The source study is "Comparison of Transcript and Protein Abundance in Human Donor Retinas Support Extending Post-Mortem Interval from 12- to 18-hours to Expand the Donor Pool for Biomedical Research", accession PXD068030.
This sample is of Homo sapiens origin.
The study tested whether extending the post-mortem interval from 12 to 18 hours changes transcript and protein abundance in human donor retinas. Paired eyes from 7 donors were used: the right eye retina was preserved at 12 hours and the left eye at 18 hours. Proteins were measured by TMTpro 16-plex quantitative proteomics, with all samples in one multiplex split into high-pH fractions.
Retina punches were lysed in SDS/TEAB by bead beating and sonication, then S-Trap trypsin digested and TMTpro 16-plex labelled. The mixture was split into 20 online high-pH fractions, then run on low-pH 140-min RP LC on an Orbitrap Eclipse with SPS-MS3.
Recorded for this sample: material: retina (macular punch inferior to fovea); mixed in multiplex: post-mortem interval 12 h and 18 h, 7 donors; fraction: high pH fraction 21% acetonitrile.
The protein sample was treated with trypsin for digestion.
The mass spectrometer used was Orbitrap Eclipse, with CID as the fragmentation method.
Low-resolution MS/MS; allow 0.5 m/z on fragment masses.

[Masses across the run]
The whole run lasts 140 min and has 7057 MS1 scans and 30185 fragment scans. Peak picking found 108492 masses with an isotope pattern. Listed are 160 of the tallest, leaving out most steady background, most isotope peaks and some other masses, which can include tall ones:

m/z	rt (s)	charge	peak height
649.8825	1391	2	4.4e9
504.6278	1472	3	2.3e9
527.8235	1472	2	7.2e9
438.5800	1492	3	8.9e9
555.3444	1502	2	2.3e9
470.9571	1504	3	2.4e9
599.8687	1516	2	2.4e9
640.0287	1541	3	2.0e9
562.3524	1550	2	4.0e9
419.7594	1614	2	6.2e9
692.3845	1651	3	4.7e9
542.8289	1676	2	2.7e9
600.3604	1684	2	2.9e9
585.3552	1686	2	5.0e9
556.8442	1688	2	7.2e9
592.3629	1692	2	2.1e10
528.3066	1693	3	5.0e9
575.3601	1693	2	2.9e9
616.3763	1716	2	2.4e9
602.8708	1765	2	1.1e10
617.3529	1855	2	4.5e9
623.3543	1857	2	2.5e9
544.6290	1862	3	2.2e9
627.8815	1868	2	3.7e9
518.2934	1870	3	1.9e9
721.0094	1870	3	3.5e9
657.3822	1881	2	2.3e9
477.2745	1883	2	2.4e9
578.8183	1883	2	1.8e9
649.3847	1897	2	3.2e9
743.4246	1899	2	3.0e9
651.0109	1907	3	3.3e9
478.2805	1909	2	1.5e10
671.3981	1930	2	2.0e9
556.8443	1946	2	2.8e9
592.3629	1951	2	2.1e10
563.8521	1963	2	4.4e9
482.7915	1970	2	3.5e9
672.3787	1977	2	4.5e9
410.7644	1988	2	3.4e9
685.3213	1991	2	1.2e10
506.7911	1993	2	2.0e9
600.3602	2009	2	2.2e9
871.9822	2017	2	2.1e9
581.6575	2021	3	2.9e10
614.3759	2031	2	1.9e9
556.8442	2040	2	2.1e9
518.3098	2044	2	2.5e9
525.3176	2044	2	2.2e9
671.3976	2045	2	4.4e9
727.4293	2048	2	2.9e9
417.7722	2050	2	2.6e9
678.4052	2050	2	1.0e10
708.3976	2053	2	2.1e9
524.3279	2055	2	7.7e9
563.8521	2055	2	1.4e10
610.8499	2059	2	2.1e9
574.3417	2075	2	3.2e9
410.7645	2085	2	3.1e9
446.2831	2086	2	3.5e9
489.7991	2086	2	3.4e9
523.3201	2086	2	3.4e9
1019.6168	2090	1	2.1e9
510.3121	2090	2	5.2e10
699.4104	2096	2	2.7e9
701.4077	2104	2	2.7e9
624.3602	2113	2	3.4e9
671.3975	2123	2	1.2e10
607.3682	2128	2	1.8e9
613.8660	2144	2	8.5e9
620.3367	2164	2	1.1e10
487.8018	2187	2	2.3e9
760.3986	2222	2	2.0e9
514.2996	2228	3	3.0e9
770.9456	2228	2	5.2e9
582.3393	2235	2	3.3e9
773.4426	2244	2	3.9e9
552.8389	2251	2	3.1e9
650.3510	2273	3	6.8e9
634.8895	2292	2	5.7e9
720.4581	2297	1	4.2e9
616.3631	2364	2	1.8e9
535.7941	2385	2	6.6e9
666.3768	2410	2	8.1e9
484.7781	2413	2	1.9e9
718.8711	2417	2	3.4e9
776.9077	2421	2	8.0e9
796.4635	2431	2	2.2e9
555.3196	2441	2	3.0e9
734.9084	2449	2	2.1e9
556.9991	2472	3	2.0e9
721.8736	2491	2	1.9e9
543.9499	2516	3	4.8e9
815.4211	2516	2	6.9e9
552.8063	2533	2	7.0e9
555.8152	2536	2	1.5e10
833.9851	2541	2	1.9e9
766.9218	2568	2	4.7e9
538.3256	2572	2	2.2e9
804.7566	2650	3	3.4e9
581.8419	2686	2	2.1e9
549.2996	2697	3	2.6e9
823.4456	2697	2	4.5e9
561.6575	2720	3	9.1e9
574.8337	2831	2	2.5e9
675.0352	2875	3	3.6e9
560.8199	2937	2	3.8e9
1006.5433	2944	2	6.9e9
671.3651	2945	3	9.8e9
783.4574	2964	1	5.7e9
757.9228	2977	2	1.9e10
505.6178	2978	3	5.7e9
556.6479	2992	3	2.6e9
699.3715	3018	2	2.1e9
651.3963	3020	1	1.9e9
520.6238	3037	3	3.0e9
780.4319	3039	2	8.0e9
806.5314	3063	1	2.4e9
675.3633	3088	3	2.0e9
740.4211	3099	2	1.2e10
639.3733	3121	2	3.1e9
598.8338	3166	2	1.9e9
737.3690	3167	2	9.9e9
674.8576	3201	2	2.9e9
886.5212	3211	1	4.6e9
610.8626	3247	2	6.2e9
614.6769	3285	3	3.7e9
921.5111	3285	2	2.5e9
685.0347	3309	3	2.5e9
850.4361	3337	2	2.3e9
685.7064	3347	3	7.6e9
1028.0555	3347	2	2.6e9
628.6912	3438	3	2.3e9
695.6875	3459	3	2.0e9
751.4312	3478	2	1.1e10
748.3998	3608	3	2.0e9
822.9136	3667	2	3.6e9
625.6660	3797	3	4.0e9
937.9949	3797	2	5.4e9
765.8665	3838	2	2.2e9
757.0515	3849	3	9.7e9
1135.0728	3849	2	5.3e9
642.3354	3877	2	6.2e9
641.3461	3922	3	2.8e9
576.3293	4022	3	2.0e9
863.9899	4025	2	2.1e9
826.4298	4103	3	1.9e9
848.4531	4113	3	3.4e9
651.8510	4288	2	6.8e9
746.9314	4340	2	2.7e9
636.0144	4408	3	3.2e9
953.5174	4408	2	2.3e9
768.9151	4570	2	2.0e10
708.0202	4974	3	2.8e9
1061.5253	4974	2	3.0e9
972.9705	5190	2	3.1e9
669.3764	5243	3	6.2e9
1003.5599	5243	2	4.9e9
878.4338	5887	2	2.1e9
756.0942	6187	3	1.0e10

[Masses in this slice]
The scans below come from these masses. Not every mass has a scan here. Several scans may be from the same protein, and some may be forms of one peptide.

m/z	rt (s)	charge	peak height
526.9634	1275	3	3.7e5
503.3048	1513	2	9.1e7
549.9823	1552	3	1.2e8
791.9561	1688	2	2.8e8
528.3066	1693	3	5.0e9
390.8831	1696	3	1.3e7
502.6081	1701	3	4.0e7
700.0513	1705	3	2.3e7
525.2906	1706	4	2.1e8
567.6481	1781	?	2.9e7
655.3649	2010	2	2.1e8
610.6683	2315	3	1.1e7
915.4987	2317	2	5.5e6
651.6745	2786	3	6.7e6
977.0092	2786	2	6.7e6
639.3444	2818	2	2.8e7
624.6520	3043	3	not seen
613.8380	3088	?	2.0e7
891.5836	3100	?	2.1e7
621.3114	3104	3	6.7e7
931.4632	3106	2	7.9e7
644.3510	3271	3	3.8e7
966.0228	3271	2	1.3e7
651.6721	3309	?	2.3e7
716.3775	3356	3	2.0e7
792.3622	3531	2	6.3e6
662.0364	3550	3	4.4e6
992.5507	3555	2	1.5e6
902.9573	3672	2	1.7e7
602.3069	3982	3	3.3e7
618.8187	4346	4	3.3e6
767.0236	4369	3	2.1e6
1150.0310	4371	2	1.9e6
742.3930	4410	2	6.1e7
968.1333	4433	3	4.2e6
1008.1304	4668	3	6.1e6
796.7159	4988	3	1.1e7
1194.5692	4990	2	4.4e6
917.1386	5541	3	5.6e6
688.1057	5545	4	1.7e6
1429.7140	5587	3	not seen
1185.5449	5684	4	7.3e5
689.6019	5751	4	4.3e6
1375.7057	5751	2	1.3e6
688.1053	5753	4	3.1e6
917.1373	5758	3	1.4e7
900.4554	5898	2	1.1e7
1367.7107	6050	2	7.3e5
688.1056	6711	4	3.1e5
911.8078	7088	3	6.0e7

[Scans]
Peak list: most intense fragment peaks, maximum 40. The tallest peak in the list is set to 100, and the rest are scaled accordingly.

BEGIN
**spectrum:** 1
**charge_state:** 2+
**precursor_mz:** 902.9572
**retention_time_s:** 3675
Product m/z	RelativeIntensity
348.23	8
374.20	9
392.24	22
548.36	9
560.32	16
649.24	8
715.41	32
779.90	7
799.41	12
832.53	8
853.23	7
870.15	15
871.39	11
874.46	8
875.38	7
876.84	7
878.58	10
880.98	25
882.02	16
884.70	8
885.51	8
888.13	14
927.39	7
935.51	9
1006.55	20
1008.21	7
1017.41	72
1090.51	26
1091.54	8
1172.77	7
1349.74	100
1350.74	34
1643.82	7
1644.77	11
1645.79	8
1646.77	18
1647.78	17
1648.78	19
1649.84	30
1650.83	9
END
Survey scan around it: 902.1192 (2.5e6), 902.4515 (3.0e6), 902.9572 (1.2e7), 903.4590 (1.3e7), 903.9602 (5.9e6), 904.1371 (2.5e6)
Ions assigned: 715.41 y7; 799.41 b4; 878.58 y8; 927.39 b6; 935.51 y9; 1006.55 y10; 1090.51 b7; 1091.54 b7 13C; 1349.74 y13; 1350.74 y13 13C
First choice: (+304.21)-C(+47.98)TIEAGYPGVLSSR (confidence 40%)

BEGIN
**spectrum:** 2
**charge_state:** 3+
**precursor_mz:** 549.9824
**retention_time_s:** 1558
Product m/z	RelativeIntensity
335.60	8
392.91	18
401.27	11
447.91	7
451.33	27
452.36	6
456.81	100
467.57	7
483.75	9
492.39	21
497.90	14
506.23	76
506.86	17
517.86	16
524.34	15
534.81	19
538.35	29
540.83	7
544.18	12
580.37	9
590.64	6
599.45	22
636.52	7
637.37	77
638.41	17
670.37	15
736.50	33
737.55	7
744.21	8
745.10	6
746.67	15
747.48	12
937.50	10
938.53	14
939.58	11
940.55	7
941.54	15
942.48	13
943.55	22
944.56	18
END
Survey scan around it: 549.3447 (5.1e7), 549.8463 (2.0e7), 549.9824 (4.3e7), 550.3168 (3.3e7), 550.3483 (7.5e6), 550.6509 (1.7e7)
Ions assigned: 335.60 b3^2+; 392.91 b4^2+; 447.91 b5-H2O^2+; 451.33 y1; 452.36 y1 13C; 456.81 b5^2+; 506.23 b6^2+; 534.81 b7^2+; 544.18 parent-H2O^3+; 580.37 y2; 599.45 b8^2+; 637.37 y3; 638.41 y3 13C; 670.37 b3; 736.50 y4; 737.55 y4 13C
First choice: (+304.21)-VEHNQVGEK(+304.21) (confidence 99%)

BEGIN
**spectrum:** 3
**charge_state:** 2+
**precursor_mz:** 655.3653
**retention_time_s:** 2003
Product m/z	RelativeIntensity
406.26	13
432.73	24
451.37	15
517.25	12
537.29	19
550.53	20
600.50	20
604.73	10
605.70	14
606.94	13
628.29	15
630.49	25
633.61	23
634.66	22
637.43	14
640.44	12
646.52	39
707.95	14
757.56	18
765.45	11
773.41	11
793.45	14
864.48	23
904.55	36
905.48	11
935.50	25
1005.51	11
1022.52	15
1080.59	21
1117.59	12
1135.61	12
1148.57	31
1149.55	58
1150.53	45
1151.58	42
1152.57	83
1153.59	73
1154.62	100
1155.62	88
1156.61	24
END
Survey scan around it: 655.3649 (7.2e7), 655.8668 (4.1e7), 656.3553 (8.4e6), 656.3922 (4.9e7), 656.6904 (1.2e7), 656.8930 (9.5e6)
Ions assigned: 406.26 b1; 517.25 y5; 537.29 b2; 637.43 a3; 646.52 parent-H2O^2+; 765.45 a4; 773.41 y7; 793.45 b4; 864.48 b5; 904.55 y8; 905.48 y8 13C; 935.50 b6; 1005.51 b7-NH3; 1022.52 b7; 1117.59 b8-H2O; 1135.61 b8
First choice: (+304.21)-TMQQAASLR (confidence 99%)

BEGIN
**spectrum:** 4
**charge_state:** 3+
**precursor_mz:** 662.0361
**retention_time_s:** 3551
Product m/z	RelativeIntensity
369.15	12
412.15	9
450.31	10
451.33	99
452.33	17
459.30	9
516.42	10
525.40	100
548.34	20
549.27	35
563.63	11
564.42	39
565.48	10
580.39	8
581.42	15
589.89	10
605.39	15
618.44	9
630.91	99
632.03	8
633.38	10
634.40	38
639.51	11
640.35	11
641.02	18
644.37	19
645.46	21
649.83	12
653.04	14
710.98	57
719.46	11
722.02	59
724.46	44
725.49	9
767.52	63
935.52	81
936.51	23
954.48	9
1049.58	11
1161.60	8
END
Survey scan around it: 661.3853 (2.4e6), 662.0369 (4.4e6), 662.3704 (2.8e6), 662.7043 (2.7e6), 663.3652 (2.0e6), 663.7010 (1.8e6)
Ions assigned: 451.33 y1; 452.33 y1 13C; 459.30 b6-H2O^2+; 525.40 y6^2+; 564.42 y2; 565.48 y2 13C; 589.89 y7^2+; 630.91 b9^2+; 633.38 y8^2+; 710.98 b10^2+; 719.46 b4 or y10^2+; 724.46 y3; 725.49 y3 13C; 767.52 b11^2+; 935.52 b6; 936.51 b6 13C; 1049.58 y6; 1161.60 b8
First choice: (+304.21)-ELTASEPEVC(+57.02)IK(+304.21) (confidence 99%)

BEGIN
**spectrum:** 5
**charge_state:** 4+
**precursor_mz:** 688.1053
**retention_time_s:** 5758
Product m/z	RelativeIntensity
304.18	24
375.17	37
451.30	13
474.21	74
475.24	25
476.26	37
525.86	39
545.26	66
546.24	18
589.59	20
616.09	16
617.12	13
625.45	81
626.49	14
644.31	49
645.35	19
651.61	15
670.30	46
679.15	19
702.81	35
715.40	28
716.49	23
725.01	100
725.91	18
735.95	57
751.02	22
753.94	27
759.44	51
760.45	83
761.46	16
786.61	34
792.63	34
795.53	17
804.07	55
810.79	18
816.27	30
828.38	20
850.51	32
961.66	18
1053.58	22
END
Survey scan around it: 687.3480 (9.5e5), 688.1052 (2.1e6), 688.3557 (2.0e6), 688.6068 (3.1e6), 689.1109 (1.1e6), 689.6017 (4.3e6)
Ions assigned: 304.18 y2; 375.17 y3; 474.21 y4; 475.24 y4 13C; 545.26 y5; 546.24 y5 13C; 616.09 y12^2+; 644.31 y6; 645.35 y6 13C; 651.61 y13^2+; 715.40 y7; 751.02 y15^2+; 760.45 b11^2+; 786.61 y16^2+; 804.07 b12^2+; 828.38 y8; 850.51 y17^2+; 961.66 b15^2+; 1053.58 b17^2+
First choice: (+304.21)-ELQEM(+15.99)VQAQAASGEELAVAVAER (confidence 99%)

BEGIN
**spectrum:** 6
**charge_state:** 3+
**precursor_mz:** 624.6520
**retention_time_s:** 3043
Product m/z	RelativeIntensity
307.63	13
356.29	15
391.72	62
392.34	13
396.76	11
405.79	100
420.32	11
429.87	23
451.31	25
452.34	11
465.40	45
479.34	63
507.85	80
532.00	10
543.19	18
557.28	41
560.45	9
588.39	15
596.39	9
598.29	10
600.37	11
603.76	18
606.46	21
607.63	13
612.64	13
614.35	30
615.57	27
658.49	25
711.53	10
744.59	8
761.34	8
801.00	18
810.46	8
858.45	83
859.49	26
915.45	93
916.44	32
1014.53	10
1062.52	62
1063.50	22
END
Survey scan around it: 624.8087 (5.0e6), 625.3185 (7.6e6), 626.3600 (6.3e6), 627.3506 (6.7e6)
Ions assigned: 307.63 b3^2+; 356.29 b4^2+; 392.34 a1; 405.79 b5^2+; 420.32 b1; 429.87 y7^2+; 479.34 b6^2+; 507.85 b7^2+; 532.00 y9^2+; 557.28 b2; 596.39 b3-H2O; 614.35 b3; 658.49 y12^2+; 711.53 b4; 744.59 b11^2+; 761.34 y6; 801.00 b12^2+; 810.46 b5; 858.45 y7; 859.49 y7 13C; 915.45 y8; 916.44 y8 13C; 1014.53 b7; 1062.52 y9; 1063.50 y9 13C
First choice: (+304.21)-DHGPVFGPC(+57.02)SQ(+0.98)LPR (confidence 90%)

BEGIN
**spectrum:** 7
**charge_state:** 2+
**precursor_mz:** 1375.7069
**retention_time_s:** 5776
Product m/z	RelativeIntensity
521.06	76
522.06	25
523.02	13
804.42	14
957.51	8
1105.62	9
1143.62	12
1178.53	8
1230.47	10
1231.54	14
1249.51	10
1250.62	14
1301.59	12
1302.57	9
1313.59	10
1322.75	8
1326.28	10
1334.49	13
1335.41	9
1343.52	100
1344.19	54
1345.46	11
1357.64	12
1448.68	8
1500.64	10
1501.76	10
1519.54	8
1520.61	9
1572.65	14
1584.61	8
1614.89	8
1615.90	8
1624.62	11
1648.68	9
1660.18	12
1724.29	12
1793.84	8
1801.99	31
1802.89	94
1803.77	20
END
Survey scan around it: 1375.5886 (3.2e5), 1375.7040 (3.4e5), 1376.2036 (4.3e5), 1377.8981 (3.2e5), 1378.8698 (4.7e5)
Ions assigned: 804.42 b4; 957.51 y9; 1143.62 y11; 1178.53 b7; 1230.47 y12; 1231.54 b8-H2O; 1249.51 b8; 1301.59 y13; 1302.57 y13 13C; 1448.68 b10; 1500.64 y15; 1501.76 b11-H2O; 1519.54 b11; 1520.61 b11 13C
First choice: (+304.21)-ELQEM(+15.99)VQAQAASGEELAVAVAER with an M+1 precursor (confidence 90%)

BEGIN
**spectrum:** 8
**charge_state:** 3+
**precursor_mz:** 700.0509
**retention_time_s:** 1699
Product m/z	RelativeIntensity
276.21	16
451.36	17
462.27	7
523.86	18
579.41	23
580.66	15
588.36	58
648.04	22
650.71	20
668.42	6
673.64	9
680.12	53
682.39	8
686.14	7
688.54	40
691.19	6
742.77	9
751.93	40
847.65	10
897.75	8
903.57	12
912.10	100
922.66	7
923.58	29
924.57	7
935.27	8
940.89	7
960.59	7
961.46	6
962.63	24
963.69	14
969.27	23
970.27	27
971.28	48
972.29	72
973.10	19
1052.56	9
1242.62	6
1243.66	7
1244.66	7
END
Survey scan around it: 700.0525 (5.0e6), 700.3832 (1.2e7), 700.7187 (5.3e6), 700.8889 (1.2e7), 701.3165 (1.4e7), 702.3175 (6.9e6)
Ions assigned: 276.21 y2; 462.27 b3^2+; 523.86 y8^2+; 579.41 y9-H2O^2+; 588.36 y9^2+; 847.65 b9^2+; 912.10 b10^2+; 923.58 b3; 924.57 b3 13C; 962.63 b11^2+; 1052.56 b4
First choice: (+304.21)-AK(+304.21)DELNEREETR (confidence 90%)

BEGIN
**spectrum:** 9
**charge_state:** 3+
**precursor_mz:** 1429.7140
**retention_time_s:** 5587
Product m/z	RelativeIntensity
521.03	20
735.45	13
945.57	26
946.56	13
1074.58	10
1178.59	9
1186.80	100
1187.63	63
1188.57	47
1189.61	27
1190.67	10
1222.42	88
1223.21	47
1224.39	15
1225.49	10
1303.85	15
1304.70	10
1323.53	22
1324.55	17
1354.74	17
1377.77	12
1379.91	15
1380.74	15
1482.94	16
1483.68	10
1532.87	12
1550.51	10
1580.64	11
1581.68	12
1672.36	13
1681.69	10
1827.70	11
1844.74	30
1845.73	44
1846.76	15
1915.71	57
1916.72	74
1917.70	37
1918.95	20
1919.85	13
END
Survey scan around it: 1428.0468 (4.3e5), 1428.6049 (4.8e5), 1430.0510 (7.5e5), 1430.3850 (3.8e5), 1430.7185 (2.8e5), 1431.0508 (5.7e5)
Ions assigned: 735.45 y4; 945.57 y6; 946.56 y6 13C; 1074.58 y7; 1186.80 y19^2+ or b18^2+; 1222.42 y20^2+; 1303.85 y21^2+; 1323.53 b9; 1324.55 b9 13C; 1379.91 b22^2+; 1482.94 y24^2+; 1550.51 b25^2+; 1580.64 b11; 1581.68 b11 13C; 1681.69 b12; 1827.70 b13-NH3; 1844.74 b13; 1915.71 b14; 1916.72 b14 13C; 1918.95 b32^2+
First choice: (+304.21)-AEC(+57.02)TEESIVEQTYAPAEC(+57.02)VSQAIDINEPIGNLK(+304.21) (confidence 90%)

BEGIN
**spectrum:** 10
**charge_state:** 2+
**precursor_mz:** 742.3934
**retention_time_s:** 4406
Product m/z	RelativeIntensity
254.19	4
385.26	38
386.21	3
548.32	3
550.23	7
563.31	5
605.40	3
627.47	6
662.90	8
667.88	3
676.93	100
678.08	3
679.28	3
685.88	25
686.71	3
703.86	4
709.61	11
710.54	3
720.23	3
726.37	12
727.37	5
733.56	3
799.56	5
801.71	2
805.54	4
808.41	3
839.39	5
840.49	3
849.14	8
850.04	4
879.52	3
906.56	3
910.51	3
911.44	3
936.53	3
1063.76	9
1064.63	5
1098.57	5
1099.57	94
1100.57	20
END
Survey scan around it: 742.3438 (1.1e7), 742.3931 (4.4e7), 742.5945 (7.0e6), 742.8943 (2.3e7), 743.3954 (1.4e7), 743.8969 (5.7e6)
Ions assigned: 385.26 y4; 386.21 y4 13C; 605.40 y6; 733.56 parent-H2O^2+; 805.54 y8; 808.41 b4; 879.52 b5; 936.53 b6; 1099.57 b7; 1100.57 b7 13C
First choice: (+304.21)-C(+57.02)TIEAGYPGVL (confidence 99%)

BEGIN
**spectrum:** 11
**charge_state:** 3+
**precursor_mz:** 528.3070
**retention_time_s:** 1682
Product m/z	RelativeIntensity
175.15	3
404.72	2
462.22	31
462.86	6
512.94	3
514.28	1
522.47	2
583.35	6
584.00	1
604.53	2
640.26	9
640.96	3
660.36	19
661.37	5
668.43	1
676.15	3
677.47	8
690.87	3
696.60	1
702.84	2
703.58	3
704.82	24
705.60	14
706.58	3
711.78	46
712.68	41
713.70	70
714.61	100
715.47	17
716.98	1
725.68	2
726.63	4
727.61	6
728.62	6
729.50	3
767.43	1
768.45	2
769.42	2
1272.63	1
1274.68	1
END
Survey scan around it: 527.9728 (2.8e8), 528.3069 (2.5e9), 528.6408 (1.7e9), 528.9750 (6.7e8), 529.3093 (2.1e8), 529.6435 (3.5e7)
Ions assigned: 175.15 y1; 462.22 b3^2+; 583.35 b5^2+; 640.26 b6^2+; 660.36 y5; 661.37 y5 13C; 704.82 b7^2+
First choice: (+304.21)-AK(+304.21)DELNER (confidence 99%)

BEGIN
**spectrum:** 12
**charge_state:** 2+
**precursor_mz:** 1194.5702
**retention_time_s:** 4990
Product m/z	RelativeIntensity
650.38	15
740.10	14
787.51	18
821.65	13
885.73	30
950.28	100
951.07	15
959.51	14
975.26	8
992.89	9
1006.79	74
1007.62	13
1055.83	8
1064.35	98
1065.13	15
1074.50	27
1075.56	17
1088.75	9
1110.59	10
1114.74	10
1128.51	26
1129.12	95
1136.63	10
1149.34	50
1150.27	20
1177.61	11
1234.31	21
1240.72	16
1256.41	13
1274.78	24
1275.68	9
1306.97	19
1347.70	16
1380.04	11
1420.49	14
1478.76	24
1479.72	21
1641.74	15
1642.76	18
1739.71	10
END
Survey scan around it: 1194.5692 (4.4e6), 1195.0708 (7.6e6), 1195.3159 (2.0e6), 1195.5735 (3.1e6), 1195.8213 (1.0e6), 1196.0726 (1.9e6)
Ions assigned: 650.38 b3; 740.10 b11^2+; 787.51 b4; 821.65 b12^2+; 950.28 b14^2+; 959.51 b6; 992.89 y17^2+; 1006.79 b15^2+; 1064.35 b16^2+; 1074.50 b7; 1075.56 b7 13C; 1128.51 b17^2+; 1274.78 b9; 1275.68 b9 13C; 1478.76 b11; 1479.72 b11 13C; 1641.74 b12; 1642.76 b12 13C
First choice: (+304.21)-VFVHGDDLSGFYQEIDEN (confidence 99%)

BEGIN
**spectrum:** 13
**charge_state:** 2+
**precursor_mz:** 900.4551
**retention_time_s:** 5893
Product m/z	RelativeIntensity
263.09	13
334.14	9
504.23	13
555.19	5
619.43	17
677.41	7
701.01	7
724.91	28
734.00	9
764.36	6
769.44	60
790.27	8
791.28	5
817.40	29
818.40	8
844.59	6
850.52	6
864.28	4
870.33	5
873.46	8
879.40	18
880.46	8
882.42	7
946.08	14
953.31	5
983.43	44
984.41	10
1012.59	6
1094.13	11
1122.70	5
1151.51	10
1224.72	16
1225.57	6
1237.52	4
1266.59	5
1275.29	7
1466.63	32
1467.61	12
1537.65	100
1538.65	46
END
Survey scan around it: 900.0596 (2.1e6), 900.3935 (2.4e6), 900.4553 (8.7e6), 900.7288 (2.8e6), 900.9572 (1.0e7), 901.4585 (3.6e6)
Ions assigned: 263.09 y2; 334.14 y3; 817.40 y8; 818.40 y8 13C; 870.33 b5; 983.43 b6; 984.41 b6 13C; 1151.51 b8; 1266.59 b9; 1466.63 b11; 1467.61 b11 13C; 1537.65 b12; 1538.65 b12 13C
First choice: (+304.21)-DSTFDLPADSIAPF (confidence 90%)

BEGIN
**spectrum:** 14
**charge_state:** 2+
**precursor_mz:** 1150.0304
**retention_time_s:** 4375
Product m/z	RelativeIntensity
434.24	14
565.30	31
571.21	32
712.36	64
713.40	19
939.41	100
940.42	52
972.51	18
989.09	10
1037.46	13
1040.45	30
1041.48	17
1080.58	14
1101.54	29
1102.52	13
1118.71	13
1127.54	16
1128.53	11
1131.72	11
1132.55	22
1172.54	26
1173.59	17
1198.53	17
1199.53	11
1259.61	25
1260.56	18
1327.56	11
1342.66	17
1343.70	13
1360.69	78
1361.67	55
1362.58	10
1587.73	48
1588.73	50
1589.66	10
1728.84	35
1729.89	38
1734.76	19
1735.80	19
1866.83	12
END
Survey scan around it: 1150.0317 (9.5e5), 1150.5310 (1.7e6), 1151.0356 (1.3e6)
Ions assigned: 434.24 b1; 565.30 b2; 571.21 y5; 712.36 b3; 713.40 b3 13C; 939.41 y9; 940.42 y9 13C; 972.51 b5; 1040.45 y10; 1041.48 y10 13C; 1101.54 b6; 1102.52 b6 13C; 1127.54 y11; 1128.53 y11 13C; 1172.54 b7; 1173.59 b7 13C; 1198.53 y12; 1199.53 y12 13C; 1259.61 b8; 1260.56 b8 13C; 1327.56 y13; 1342.66 b9-H2O; 1343.70 b9-H2O 13C; 1360.69 b9; 1361.67 b9 13C; 1587.73 y15; 1588.73 y15 13C; 1728.84 b13; 1729.89 b13 13C; 1734.76 y16; 1735.80 y16 13C
First choice: (+304.21)-EMFPYEASTPTGISASC(+47.98)R (confidence 85%)

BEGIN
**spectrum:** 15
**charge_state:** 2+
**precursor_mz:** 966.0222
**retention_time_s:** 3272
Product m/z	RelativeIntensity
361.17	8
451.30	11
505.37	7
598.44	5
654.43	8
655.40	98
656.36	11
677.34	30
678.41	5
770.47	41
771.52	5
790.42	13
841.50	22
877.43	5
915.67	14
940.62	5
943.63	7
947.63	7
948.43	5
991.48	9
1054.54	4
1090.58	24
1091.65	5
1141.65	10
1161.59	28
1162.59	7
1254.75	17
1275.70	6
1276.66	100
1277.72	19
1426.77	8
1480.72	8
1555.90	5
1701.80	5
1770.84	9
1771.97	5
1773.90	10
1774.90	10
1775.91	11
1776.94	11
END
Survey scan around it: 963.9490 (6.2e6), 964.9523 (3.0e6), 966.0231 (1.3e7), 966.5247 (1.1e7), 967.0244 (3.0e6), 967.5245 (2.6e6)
Ions assigned: 451.30 y1; 505.37 b2; 598.44 y2; 655.40 y3; 656.36 y3 13C; 677.34 b4; 678.41 b4 13C; 770.47 y4; 771.52 y4 13C; 790.42 b5; 841.50 y5; 877.43 b6; 940.62 y6; 991.48 b7; 1054.54 y7; 1090.58 b8; 1091.65 b8 13C; 1141.65 y8; 1161.59 b9; 1162.59 b9 13C; 1254.75 y9; 1276.66 b10; 1277.72 b10 13C; 1426.77 y11; 1480.72 b12; 1555.90 y12
First choice: (+304.21)-AEGDISNVAN(+0.98)GFK(+304.21) (confidence 98%)

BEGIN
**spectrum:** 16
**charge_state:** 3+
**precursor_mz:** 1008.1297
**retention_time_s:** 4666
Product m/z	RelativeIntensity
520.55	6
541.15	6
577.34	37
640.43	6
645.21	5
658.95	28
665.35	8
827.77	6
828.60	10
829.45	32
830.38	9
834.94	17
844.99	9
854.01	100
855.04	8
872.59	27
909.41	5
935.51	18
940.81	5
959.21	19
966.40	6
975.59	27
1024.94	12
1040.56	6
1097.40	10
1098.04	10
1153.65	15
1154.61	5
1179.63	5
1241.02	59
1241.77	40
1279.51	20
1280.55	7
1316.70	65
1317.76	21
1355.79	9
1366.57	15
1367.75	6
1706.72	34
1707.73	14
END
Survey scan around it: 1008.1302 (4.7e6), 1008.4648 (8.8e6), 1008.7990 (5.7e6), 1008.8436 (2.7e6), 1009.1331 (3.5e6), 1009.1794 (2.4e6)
Ions assigned: 577.34 b7^2+; 640.43 y10^2+; 658.95 b8^2+; 665.35 y5; 829.45 b4; 830.38 b4 13C; 844.99 y14-H2O^2+; 854.01 y14^2+; 872.59 b12^2+; 935.51 y15^2+; 966.40 y7; 1040.56 b6; 1097.40 y18^2+; 1153.65 b7; 1154.61 b7 13C; 1279.51 y10; 1280.55 y10 13C; 1316.70 b8; 1317.76 b8 13C; 1366.57 y11; 1367.75 y11 13C; 1706.72 y14; 1707.73 y14 13C
First choice: (+304.21)-YTPYPNLYPDQSPSEDWTMEER (confidence 90%)

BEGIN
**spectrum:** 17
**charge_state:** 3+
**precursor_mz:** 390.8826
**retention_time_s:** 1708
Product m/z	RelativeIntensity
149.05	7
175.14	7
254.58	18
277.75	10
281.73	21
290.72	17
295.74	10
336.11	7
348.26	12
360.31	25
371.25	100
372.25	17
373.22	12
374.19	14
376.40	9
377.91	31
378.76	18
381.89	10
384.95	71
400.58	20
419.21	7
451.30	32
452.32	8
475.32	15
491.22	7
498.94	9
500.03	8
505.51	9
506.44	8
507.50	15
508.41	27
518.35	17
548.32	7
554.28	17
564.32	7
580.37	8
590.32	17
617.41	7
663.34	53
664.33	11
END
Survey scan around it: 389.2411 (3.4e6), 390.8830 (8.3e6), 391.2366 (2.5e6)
Ions assigned: 175.14 y1; 254.58 y4^2+; 371.25 y3; 372.25 y3 13C; 384.95 parent-H2O^3+; 400.58 b4^2+; 491.22 y4-NH3; 498.94 b6^2+; 508.41 y4; 548.32 b2; 663.34 b3; 664.33 b3 13C
First choice: (+304.21)-GWDHPVR (confidence 95%)

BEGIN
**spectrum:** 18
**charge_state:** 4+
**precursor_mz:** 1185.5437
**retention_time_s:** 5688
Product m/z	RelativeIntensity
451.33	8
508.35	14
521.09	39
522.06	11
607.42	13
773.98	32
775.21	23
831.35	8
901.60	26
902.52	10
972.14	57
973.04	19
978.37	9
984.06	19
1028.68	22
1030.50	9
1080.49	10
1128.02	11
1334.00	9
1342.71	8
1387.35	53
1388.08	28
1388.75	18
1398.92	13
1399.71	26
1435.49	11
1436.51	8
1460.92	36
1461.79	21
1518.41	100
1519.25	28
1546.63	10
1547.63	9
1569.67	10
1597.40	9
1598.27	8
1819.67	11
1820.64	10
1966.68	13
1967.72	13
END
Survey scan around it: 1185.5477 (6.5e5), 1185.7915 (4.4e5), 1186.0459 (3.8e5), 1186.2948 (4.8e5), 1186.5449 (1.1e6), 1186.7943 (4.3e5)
Ions assigned: 451.33 y1; 508.35 y2; 521.09 a2; 607.42 y3; 773.98 b11^2+; 972.14 y14^2+; 984.06 b14^2+; 1028.68 y15^2+; 1030.50 b7; 1334.00 b20-H2O^2+ or b20-NH3^2+; 1342.71 b20^2+; 1387.35 y21^2+; 1398.92 b21^2+; 1460.92 y22^2+; 1546.63 b11; 1547.63 b11 13C; 1597.40 y24^2+; 1819.67 b13; 1820.64 b13 13C; 1966.68 b14; 1967.72 b14 13C
First choice: (+304.21)-DEPEPSAC(+57.02)EQVSWFPEC(+57.02)TTEIPDTQEMSDWM(+15.99)VVGK(+304.21) (confidence 55%); (+304.21)-DEPEPSAC(+57.02)EQVSWFPEC(+57.02)TTEIPDTQEM(+15.99)SDWMVVGK(+304.21) (confidence 35%)

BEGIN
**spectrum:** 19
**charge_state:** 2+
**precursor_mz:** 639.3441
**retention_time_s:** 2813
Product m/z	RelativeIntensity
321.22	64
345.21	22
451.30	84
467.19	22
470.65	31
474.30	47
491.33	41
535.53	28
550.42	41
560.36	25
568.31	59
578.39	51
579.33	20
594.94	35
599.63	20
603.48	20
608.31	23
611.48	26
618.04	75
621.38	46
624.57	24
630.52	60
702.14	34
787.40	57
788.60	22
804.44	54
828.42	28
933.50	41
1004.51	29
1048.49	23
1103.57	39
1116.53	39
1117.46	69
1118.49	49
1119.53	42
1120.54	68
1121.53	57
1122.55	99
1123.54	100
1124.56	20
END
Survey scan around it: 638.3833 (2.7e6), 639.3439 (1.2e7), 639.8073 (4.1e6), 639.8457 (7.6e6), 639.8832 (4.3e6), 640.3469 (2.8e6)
Ions assigned: 345.21 y3; 474.30 y4; 491.33 b1; 550.42 a2; 560.36 b2-H2O; 578.39 b2; 579.33 b2 13C; 603.48 y5; 630.52 parent-H2O^2+; 787.40 y7; 804.44 b4; 933.50 b5; 1004.51 b6; 1103.57 b7
First choice: (+304.21)-WSPEEAVR (confidence 99%)

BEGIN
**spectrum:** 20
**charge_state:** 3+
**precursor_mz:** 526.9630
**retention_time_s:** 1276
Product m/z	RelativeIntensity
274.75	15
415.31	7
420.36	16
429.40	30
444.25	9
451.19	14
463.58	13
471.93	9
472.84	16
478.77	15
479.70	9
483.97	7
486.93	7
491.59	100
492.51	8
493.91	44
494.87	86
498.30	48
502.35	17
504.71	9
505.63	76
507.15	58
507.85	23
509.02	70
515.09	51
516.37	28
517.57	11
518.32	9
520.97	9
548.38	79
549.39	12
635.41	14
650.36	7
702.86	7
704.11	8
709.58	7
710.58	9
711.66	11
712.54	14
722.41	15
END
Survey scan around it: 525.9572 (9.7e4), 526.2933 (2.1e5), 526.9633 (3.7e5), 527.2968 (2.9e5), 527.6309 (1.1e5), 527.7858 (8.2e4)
Ions assigned: 274.75 y2^2+; 420.36 b5-H2O^2+; 429.40 b5^2+; 451.19 y1; 472.84 b6^2+; 505.63 y7^2+; 516.37 b7^2+; 520.97 parent-H2O^3+; 548.38 y2; 549.39 y2 13C; 635.41 y3; 722.41 y4
First choice: (+304.21)-HQDTASSPK(+304.21) (confidence 99%)

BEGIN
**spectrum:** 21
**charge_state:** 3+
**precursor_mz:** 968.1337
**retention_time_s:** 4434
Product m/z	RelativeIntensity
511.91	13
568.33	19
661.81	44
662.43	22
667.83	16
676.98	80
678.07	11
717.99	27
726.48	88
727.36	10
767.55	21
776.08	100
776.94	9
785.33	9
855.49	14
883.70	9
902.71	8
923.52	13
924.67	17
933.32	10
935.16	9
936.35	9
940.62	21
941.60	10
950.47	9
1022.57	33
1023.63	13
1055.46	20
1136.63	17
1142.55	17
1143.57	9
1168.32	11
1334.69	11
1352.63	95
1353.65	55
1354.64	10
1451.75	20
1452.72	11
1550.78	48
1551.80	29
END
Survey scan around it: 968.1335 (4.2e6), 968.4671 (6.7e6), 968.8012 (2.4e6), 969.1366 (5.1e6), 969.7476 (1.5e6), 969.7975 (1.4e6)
Ions assigned: 511.91 b7^2+; 568.33 y4; 661.81 b9^2+; 667.83 y12-H2O^2+; 676.98 y12^2+; 726.48 y13^2+; 776.08 b11^2+; 923.52 b6; 924.67 b14^2+; 940.62 y8; 941.60 y8 13C; 1022.57 b7; 1023.63 b7 13C; 1055.46 y9; 1136.63 b8; 1142.55 y10; 1143.57 y10 13C; 1168.32 b19^2+; 1334.69 y12-H2O; 1352.63 y12; 1353.65 y12 13C; 1451.75 b10 or y13; 1550.78 b11; 1551.80 b11 13C
First choice: (+304.21)-SATC(+57.02)AQVNWEVPLSN(+0.98)GTDVTEYR (confidence 90%)

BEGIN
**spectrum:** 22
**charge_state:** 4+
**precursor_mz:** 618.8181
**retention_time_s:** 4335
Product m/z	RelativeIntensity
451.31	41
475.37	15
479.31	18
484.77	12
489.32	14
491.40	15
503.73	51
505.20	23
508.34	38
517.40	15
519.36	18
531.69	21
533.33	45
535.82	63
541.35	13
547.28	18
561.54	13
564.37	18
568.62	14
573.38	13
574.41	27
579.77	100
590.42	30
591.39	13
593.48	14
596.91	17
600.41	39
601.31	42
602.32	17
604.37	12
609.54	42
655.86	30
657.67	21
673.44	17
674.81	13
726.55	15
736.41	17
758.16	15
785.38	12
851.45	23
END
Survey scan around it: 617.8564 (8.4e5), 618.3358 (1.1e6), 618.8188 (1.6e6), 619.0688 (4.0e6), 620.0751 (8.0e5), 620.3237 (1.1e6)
Ions assigned: 451.31 y3; 479.31 b5^2+; 503.73 b10^3+; 508.34 y4; 579.77 y10^2+ or b12^3+; 593.48 b7^2+; 673.44 b3-H2O; 726.55 b9^2+; 736.41 y6; 851.45 y7
First choice: (+304.21)-LC(+57.02)IEHVEEHGLDIDGIYR (confidence 95%)

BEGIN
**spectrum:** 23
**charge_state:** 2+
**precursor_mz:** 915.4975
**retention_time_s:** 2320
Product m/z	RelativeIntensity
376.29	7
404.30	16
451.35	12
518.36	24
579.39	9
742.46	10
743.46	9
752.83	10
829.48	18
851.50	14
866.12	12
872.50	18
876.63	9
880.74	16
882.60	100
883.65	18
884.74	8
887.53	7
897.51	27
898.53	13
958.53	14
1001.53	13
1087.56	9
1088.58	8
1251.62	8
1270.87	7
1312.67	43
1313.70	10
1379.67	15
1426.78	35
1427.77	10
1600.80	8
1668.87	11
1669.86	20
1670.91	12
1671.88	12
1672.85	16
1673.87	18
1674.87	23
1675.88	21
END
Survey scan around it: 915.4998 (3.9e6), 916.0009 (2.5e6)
Ions assigned: 376.29 a1; 404.30 b1; 451.35 y1; 518.36 b2; 579.39 y2; 742.46 y3; 743.46 b4; 829.48 y4; 872.50 b5; 958.53 y5; 1001.53 b6; 1087.56 y6; 1088.58 b7; 1251.62 b8; 1312.67 y8; 1313.70 y8 13C; 1379.67 b9; 1426.78 y9; 1427.77 y9 13C
First choice: (+304.21)-VNPQEESYQK(+304.21) (confidence 99%)

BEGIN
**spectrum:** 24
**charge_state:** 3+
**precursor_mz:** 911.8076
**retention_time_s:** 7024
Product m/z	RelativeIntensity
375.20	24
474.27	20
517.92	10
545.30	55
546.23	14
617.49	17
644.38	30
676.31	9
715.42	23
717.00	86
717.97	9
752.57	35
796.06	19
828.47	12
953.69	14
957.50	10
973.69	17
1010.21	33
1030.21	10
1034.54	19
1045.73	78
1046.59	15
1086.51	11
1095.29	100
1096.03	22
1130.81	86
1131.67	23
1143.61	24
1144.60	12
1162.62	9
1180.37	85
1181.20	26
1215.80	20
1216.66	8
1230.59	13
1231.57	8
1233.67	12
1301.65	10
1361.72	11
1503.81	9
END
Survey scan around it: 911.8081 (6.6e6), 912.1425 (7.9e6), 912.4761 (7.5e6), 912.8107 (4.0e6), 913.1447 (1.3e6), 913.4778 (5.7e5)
Relative to scan 5, this peptide measures about 15.99 Da lighter. The peaks in common include that scan's y3, y4, y5, y6, y7 and y8. Shifted by that mass, divided by the ion's charge: that scan's b11^2+ to 752.57, b12^2+ to 796.06, b15^2+ to 953.69, b17^2+ to 1045.73.
Ions assigned: 375.20 y3; 474.27 y4; 517.92 b6^2+; 545.30 y5; 546.23 y5 13C; 617.49 b8^2+; 644.38 y6; 715.42 y7; 717.00 b10^2+; 752.57 b11^2+; 796.06 b12^2+; 828.47 y8; 953.69 b15^2+; 957.50 y9; 1010.21 b16^2+; 1030.21 y20^2+; 1034.54 b6; 1045.73 b17^2+; 1086.51 y10; 1095.29 b18^2+; 1130.81 b19^2+; 1143.61 y11; 1162.62 b7; 1180.37 b20^2+; 1215.80 b21^2+; 1230.59 y12; 1231.57 y12 13C; 1233.67 b8; 1301.65 y13; 1361.72 b9; 1503.81 b11
First choice: (+304.21)-ELQEMVQAQAASGEELAVAVAER (confidence 99%)

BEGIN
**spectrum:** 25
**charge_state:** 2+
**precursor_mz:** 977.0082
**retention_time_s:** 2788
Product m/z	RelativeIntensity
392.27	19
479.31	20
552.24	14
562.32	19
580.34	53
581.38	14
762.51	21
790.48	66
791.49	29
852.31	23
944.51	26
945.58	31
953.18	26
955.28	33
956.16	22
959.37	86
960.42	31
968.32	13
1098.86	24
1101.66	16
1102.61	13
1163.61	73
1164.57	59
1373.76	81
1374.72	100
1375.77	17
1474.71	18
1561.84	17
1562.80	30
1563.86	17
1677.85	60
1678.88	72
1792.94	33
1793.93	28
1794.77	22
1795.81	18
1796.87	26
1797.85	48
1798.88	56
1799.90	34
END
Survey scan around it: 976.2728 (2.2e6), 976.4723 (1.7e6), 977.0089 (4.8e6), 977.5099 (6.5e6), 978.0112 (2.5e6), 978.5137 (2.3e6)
Ions assigned: 392.27 b1; 479.31 b2; 552.24 a3; 562.32 b3-H2O; 580.34 b3; 581.38 b3 13C; 762.51 a5; 790.48 b5; 791.49 b5 13C; 852.31 y8; 968.32 parent-H2O^2+; 1101.66 b8; 1102.61 b8 13C; 1163.61 y11; 1164.57 y11 13C; 1373.76 y13; 1474.71 y14; 1561.84 y15; 1562.80 b13; 1563.86 b13 13C; 1677.85 b14; 1678.88 b14 13C
First choice: (+304.21)-SSTPLPTISSSAEN(+0.98)TR (confidence 85%)

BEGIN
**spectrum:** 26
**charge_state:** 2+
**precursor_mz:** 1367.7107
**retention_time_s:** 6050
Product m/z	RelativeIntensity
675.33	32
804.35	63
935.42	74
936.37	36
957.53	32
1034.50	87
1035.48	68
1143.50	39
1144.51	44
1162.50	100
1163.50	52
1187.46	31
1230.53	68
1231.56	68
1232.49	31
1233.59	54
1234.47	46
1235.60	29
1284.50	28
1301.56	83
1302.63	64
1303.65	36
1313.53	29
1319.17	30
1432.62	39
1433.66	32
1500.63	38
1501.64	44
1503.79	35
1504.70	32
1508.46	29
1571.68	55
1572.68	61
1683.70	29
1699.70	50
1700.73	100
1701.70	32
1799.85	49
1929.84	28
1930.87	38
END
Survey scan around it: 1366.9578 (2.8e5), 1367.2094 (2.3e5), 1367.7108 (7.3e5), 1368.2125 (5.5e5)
Ions assigned: 675.33 b3; 804.35 b4; 935.42 b5; 936.37 b5 13C; 957.53 y9; 1034.50 b6; 1035.48 b6 13C; 1143.50 y11; 1144.51 b7-H2O; 1162.50 b7; 1163.50 b7 13C; 1230.53 y12; 1233.59 b8; 1234.47 b8 13C; 1284.50 y13-NH3; 1301.56 y13; 1302.63 y13 13C; 1432.62 b10; 1433.66 b10 13C; 1500.63 y15; 1501.64 y15 13C; 1503.79 b11; 1504.70 b11 13C; 1571.68 y16; 1572.68 b12-H2O; 1699.70 y17; 1929.84 y19; 1930.87 y19 13C
First choice: (+304.21)-ELQEMVQAQAASGEELAVAVAER with an M+1 precursor (confidence 90%)

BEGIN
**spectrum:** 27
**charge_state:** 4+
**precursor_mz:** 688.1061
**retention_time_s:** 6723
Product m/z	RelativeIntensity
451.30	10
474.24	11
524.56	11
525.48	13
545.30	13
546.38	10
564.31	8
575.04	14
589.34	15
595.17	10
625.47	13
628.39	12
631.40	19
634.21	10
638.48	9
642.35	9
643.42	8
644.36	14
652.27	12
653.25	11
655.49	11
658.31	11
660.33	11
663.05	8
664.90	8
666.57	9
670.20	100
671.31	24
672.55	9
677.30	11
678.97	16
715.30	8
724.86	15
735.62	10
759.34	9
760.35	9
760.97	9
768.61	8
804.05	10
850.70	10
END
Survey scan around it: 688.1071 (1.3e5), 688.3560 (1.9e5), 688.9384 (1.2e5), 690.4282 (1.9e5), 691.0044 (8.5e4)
The same precursor as scan 5, but 16 min later. The peaks in common include scan 5's b11^2+, b12^2+, y4, y5, y6, y7 and y17^2+.
Ions assigned: 474.24 y4; 545.30 y5; 644.36 y6; 715.30 y7; 760.35 b11^2+; 804.05 b12^2+; 850.70 y17^2+
First choice: (+304.21)-ELQEM(+15.99)VQAQAASGEELAVAVAER (confidence 90%)

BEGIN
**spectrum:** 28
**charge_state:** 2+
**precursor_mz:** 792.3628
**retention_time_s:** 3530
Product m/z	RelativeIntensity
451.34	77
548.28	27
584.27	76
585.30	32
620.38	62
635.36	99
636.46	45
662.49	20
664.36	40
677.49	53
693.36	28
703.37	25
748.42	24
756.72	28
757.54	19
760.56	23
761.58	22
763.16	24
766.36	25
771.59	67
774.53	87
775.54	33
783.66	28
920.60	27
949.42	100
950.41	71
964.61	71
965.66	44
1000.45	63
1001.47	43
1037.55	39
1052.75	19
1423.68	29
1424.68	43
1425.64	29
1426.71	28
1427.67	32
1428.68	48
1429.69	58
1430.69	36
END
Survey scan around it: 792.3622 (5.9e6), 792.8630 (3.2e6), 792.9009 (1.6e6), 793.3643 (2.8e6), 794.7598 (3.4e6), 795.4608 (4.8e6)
Ions assigned: none
First choice: no reliable match

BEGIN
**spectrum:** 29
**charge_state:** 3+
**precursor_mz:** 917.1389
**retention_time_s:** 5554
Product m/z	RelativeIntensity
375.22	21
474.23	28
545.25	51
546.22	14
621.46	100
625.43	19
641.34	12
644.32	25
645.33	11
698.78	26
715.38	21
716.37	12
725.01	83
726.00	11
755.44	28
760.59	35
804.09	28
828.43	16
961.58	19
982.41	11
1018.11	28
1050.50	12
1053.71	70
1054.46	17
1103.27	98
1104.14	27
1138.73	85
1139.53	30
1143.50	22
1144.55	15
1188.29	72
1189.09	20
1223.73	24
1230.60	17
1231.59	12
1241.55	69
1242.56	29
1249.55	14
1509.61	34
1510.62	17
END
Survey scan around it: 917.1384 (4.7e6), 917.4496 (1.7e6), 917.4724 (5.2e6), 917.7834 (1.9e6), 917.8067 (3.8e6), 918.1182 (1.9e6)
Same neutral mass as scan 27, in a different charge state, but 19 min earlier. Shared peaks include that scan's b11^2+, b12^2+, y4, y5, y6 and y7.
Ions assigned: 375.22 y3; 474.23 y4; 545.25 y5; 546.22 y5 13C; 625.43 b8^2+; 644.32 y6; 645.33 y6 13C; 715.38 y7; 716.37 y7 13C; 725.01 b10^2+; 760.59 b11^2+; 804.09 b12^2+; 828.43 y8; 961.58 b15^2+; 1018.11 b16^2+; 1050.50 b6; 1053.71 b17^2+; 1103.27 b18^2+; 1138.73 b19^2+; 1143.50 y11; 1144.55 y11 13C; 1188.29 b20^2+; 1223.73 b21^2+; 1230.60 y12; 1249.55 b8
First choice: (+304.21)-ELQEM(+15.99)VQAQAASGEELAVAVAER (confidence 99%)

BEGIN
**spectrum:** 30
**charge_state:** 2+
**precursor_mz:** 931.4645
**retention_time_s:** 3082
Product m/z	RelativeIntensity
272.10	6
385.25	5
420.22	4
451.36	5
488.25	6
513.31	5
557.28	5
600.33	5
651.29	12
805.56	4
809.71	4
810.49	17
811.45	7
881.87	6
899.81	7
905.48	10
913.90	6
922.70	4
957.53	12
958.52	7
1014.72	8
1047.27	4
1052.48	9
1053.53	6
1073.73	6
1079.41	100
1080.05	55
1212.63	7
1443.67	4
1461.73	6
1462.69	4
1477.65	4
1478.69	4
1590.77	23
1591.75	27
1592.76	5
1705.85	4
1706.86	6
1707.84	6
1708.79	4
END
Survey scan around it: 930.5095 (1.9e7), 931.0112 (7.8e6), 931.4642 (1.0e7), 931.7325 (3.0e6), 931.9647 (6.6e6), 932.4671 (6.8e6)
Against scan 6, this peptide measures about 10.02 Da lighter. Recurring here: scan 6's b1, b2, b5 and b7. Shifted by that mass: scan 6's y8 to 905.48, y9 to 1052.48.
Ions assigned: 272.10 y2; 385.25 y3; 420.22 b1; 513.31 y4; 557.28 b2; 600.33 y5; 810.49 b5; 811.45 b5 13C; 905.48 y8; 922.70 parent-H2O^2+; 957.53 b6; 958.52 b6 13C; 1014.72 b7; 1052.48 y9; 1053.53 y9 13C; 1477.65 b11; 1478.69 b11 13C; 1590.77 b12; 1591.75 b12 13C
First choice: (+304.21)-DHGPVFGPC(+47.98)SQLPR (confidence 85%)

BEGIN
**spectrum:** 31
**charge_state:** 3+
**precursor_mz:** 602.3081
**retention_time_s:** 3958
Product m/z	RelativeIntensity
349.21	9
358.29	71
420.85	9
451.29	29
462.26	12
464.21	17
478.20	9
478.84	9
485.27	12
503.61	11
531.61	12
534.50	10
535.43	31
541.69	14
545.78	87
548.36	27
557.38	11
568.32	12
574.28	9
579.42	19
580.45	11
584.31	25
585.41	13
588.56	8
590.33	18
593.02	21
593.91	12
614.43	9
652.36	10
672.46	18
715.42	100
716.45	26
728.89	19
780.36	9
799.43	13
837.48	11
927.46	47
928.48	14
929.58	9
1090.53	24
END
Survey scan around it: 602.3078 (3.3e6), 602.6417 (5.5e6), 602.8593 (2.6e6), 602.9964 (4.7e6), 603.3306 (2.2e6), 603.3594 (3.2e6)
Ions assigned: 349.21 y3; 358.29 y7^2+; 462.26 y4; 545.78 b7^2+; 557.38 b2; 568.32 y11^2+; 652.36 b3-H2O; 672.46 b10^2+; 715.42 y7; 716.45 y7 13C; 728.89 b11^2+; 799.43 b4; 927.46 b6; 928.48 b6 13C; 1090.53 b7
First choice: (+304.21)-C(+47.98)TIEAGYPGVLSSR (confidence 85%)

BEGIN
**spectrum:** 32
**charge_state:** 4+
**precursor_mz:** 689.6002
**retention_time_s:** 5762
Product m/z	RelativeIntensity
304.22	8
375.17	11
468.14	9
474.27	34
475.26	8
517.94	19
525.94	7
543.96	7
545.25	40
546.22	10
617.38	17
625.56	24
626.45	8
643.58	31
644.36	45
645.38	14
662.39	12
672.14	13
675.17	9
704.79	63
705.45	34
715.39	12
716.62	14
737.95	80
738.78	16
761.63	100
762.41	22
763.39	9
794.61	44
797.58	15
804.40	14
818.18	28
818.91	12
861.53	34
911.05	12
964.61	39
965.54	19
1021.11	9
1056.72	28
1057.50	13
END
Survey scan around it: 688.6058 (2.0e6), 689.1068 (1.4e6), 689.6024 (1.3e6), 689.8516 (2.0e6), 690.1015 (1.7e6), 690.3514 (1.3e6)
Against scan 24, the neutral mass is about 21.97 Da heavier. Shared peaks include scan 24's b6^2+, y3, y4, y5, y6 and y7. Shifted by that mass, divided by the ion's charge: scan 24's b15^2+ to 964.61, b16^2+ to 1021.11, b17^2+ to 1056.72.
Ions assigned: 304.22 y2; 375.17 y3; 474.27 y4; 475.26 y4 13C; 517.94 b6^2+; 545.25 y5; 546.22 y5 13C; 644.36 y6; 645.38 y6 13C; 662.39 y13^2+; 715.39 y7; 761.63 y15^2+; 797.58 y16^2+; 804.40 b4; 861.53 y17^2+; 911.05 y18^2+; 964.61 b15^2+; 1021.11 b16^2+; 1056.72 b17^2+
First choice: (+304.21)-ELQEMVQAQAASGEELAVAVAER with a sodium ion in place of a proton (+21.982 Da); the site is not settled (confidence 90%)

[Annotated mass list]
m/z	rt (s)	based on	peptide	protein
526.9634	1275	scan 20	(+304.21)-HQDTASSPK(+304.21)	ARHGAP12
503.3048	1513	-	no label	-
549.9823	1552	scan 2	(+304.21)-VEHNQVGEK(+304.21)	TMPO
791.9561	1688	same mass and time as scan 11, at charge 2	(+304.21)-AK(+304.21)DELNER	RLBP1
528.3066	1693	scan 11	(+304.21)-AK(+304.21)DELNER	RLBP1
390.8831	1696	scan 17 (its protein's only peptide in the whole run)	(+304.21)-GWDHPVR	ZFYVE1 (rests on one peptide)
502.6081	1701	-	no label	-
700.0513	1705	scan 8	(+304.21)-AK(+304.21)DELNEREETR	RLBP1
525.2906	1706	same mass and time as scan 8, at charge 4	(+304.21)-AK(+304.21)DELNEREETR	RLBP1
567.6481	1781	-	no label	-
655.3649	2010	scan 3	(+304.21)-TMQQAASLR	RLBP1
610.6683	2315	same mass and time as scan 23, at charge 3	(+304.21)-VNPQEESYQK(+304.21)	PDE4B (or a close relative)
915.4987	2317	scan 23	(+304.21)-VNPQEESYQK(+304.21)	PDE4B (or a close relative)
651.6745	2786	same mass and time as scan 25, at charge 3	(+304.21)-SSTPLPTISSSAEN(+0.98)TR	TMPO (or a close relative)
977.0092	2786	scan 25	(+304.21)-SSTPLPTISSSAEN(+0.98)TR	TMPO (or a close relative)
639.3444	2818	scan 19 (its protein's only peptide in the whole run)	(+304.21)-WSPEEAVR	PTPMT1 (rests on one peptide)
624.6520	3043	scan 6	(+304.21)-DHGPVFGPC(+57.02)SQ(+0.98)LPR	RLBP1
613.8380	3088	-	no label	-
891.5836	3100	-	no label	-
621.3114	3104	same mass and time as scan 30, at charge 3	(+304.21)-DHGPVFGPC(+47.98)SQLPR	RLBP1
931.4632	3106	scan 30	(+304.21)-DHGPVFGPC(+47.98)SQLPR	RLBP1
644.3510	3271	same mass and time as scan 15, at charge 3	(+304.21)-AEGDISNVAN(+0.98)GFK(+304.21)	ATXN10
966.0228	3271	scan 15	(+304.21)-AEGDISNVAN(+0.98)GFK(+304.21)	ATXN10
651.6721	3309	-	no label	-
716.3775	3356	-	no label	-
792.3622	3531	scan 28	no label	-
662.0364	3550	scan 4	(+304.21)-ELTASEPEVC(+57.02)IK(+304.21)	PDE4B
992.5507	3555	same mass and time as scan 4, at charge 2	(+304.21)-ELTASEPEVC(+57.02)IK(+304.21)	PDE4B
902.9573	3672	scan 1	(+304.21)-C(+47.98)TIEAGYPGVLSSR (only a guess)	RLBP1, if the peptide is right
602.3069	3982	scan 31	(+304.21)-C(+47.98)TIEAGYPGVLSSR	RLBP1
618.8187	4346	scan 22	(+304.21)-LC(+57.02)IEHVEEHGLDIDGIYR	ARHGAP12
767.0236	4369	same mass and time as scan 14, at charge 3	(+304.21)-EMFPYEASTPTGISASC(+47.98)R	TMPO (or a close relative)
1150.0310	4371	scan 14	(+304.21)-EMFPYEASTPTGISASC(+47.98)R	TMPO (or a close relative)
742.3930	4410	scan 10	(+304.21)-C(+57.02)TIEAGYPGVL	RLBP1
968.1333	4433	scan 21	(+304.21)-SATC(+57.02)AQVNWEVPLSN(+0.98)GTDVTEYR	FNDC3A
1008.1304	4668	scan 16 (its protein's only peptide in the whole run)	(+304.21)-YTPYPNLYPDQSPSEDWTMEER	CLCN6 (rests on one peptide)
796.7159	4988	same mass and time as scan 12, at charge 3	(+304.21)-VFVHGDDLSGFYQEIDEN	RLBP1
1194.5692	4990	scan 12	(+304.21)-VFVHGDDLSGFYQEIDEN	RLBP1
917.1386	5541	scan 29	(+304.21)-ELQEM(+15.99)VQAQAASGEELAVAVAER	RLBP1
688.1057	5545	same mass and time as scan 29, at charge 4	(+304.21)-ELQEM(+15.99)VQAQAASGEELAVAVAER	RLBP1
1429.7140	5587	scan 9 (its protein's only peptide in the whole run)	(+304.21)-AEC(+57.02)TEESIVEQTYAPAEC(+57.02)VSQAIDINEPIGNLK(+304.21)	GABPA (rests on one peptide)
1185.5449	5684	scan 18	(+304.21)-DEPEPSAC(+57.02)EQVSWFPEC(+57.02)TTEIPDTQEMSDWM(+15.99)VVGK(+304.21) (site uncertain)	CMTR1
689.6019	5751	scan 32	(+304.21)-ELQEMVQAQAASGEELAVAVAER with a sodium ion in place of a proton (+21.982 Da) (unlocalised)	RLBP1
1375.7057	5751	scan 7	(+304.21)-ELQEM(+15.99)VQAQAASGEELAVAVAER with an M+1 precursor	RLBP1
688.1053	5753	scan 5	(+304.21)-ELQEM(+15.99)VQAQAASGEELAVAVAER	RLBP1
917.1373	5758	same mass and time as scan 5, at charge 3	(+304.21)-ELQEM(+15.99)VQAQAASGEELAVAVAER	RLBP1
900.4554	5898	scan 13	(+304.21)-DSTFDLPADSIAPF	CMTR1
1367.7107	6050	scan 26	(+304.21)-ELQEMVQAQAASGEELAVAVAER with an M+1 precursor	RLBP1
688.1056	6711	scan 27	(+304.21)-ELQEM(+15.99)VQAQAASGEELAVAVAER	RLBP1
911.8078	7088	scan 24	(+304.21)-ELQEMVQAQAASGEELAVAVAER	RLBP1

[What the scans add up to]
- Scans 2, 14 and 25: 3 peptides of Isoform Gamma of Lamina-associated polypeptide 2, isoforms beta/gamma (TMPO, P42167-2). These scans cover residues 158-173, 217-225 and 238-255 of its 345 residues. 2 of the peptides could also come from a close relative.
- Scans 3, 5, 6, 7, 8, 10, 11, 12, 24, 26, 27, 29, 30, 31 and 32: 8 peptides of Retinaldehyde-binding protein 1 (RLBP1, P12271). These scans cover residues 29-42, 48-59, 65-87, 138-151, 208-216 and 266-283 of its 317 residues. Scan 1 may belong here too.
- Scans 4 and 23: 2 peptides of Isoform PDE4B3 of 3',5'-cyclic-AMP phosphodiesterase 4B (PDE4B, Q07343-3). These scans cover residues 9-20 and 193-202 of its 721 residues. 1 of the peptides could also come from a close relative.
- Scans 13 and 18: 2 peptides of Cap-specific mRNA (nucleoside-2'-O-)-methyltransferase 1 (CMTR1, Q8N1G2). These scans cover residues 145-179 and 778-791 of its 835 residues.
- Scans 20 and 22: 2 peptides of Rho GTPase-activating protein 12 (ARHGAP12, Q8IWW6). These scans cover residues 454-462 and 675-692 of its 846 residues.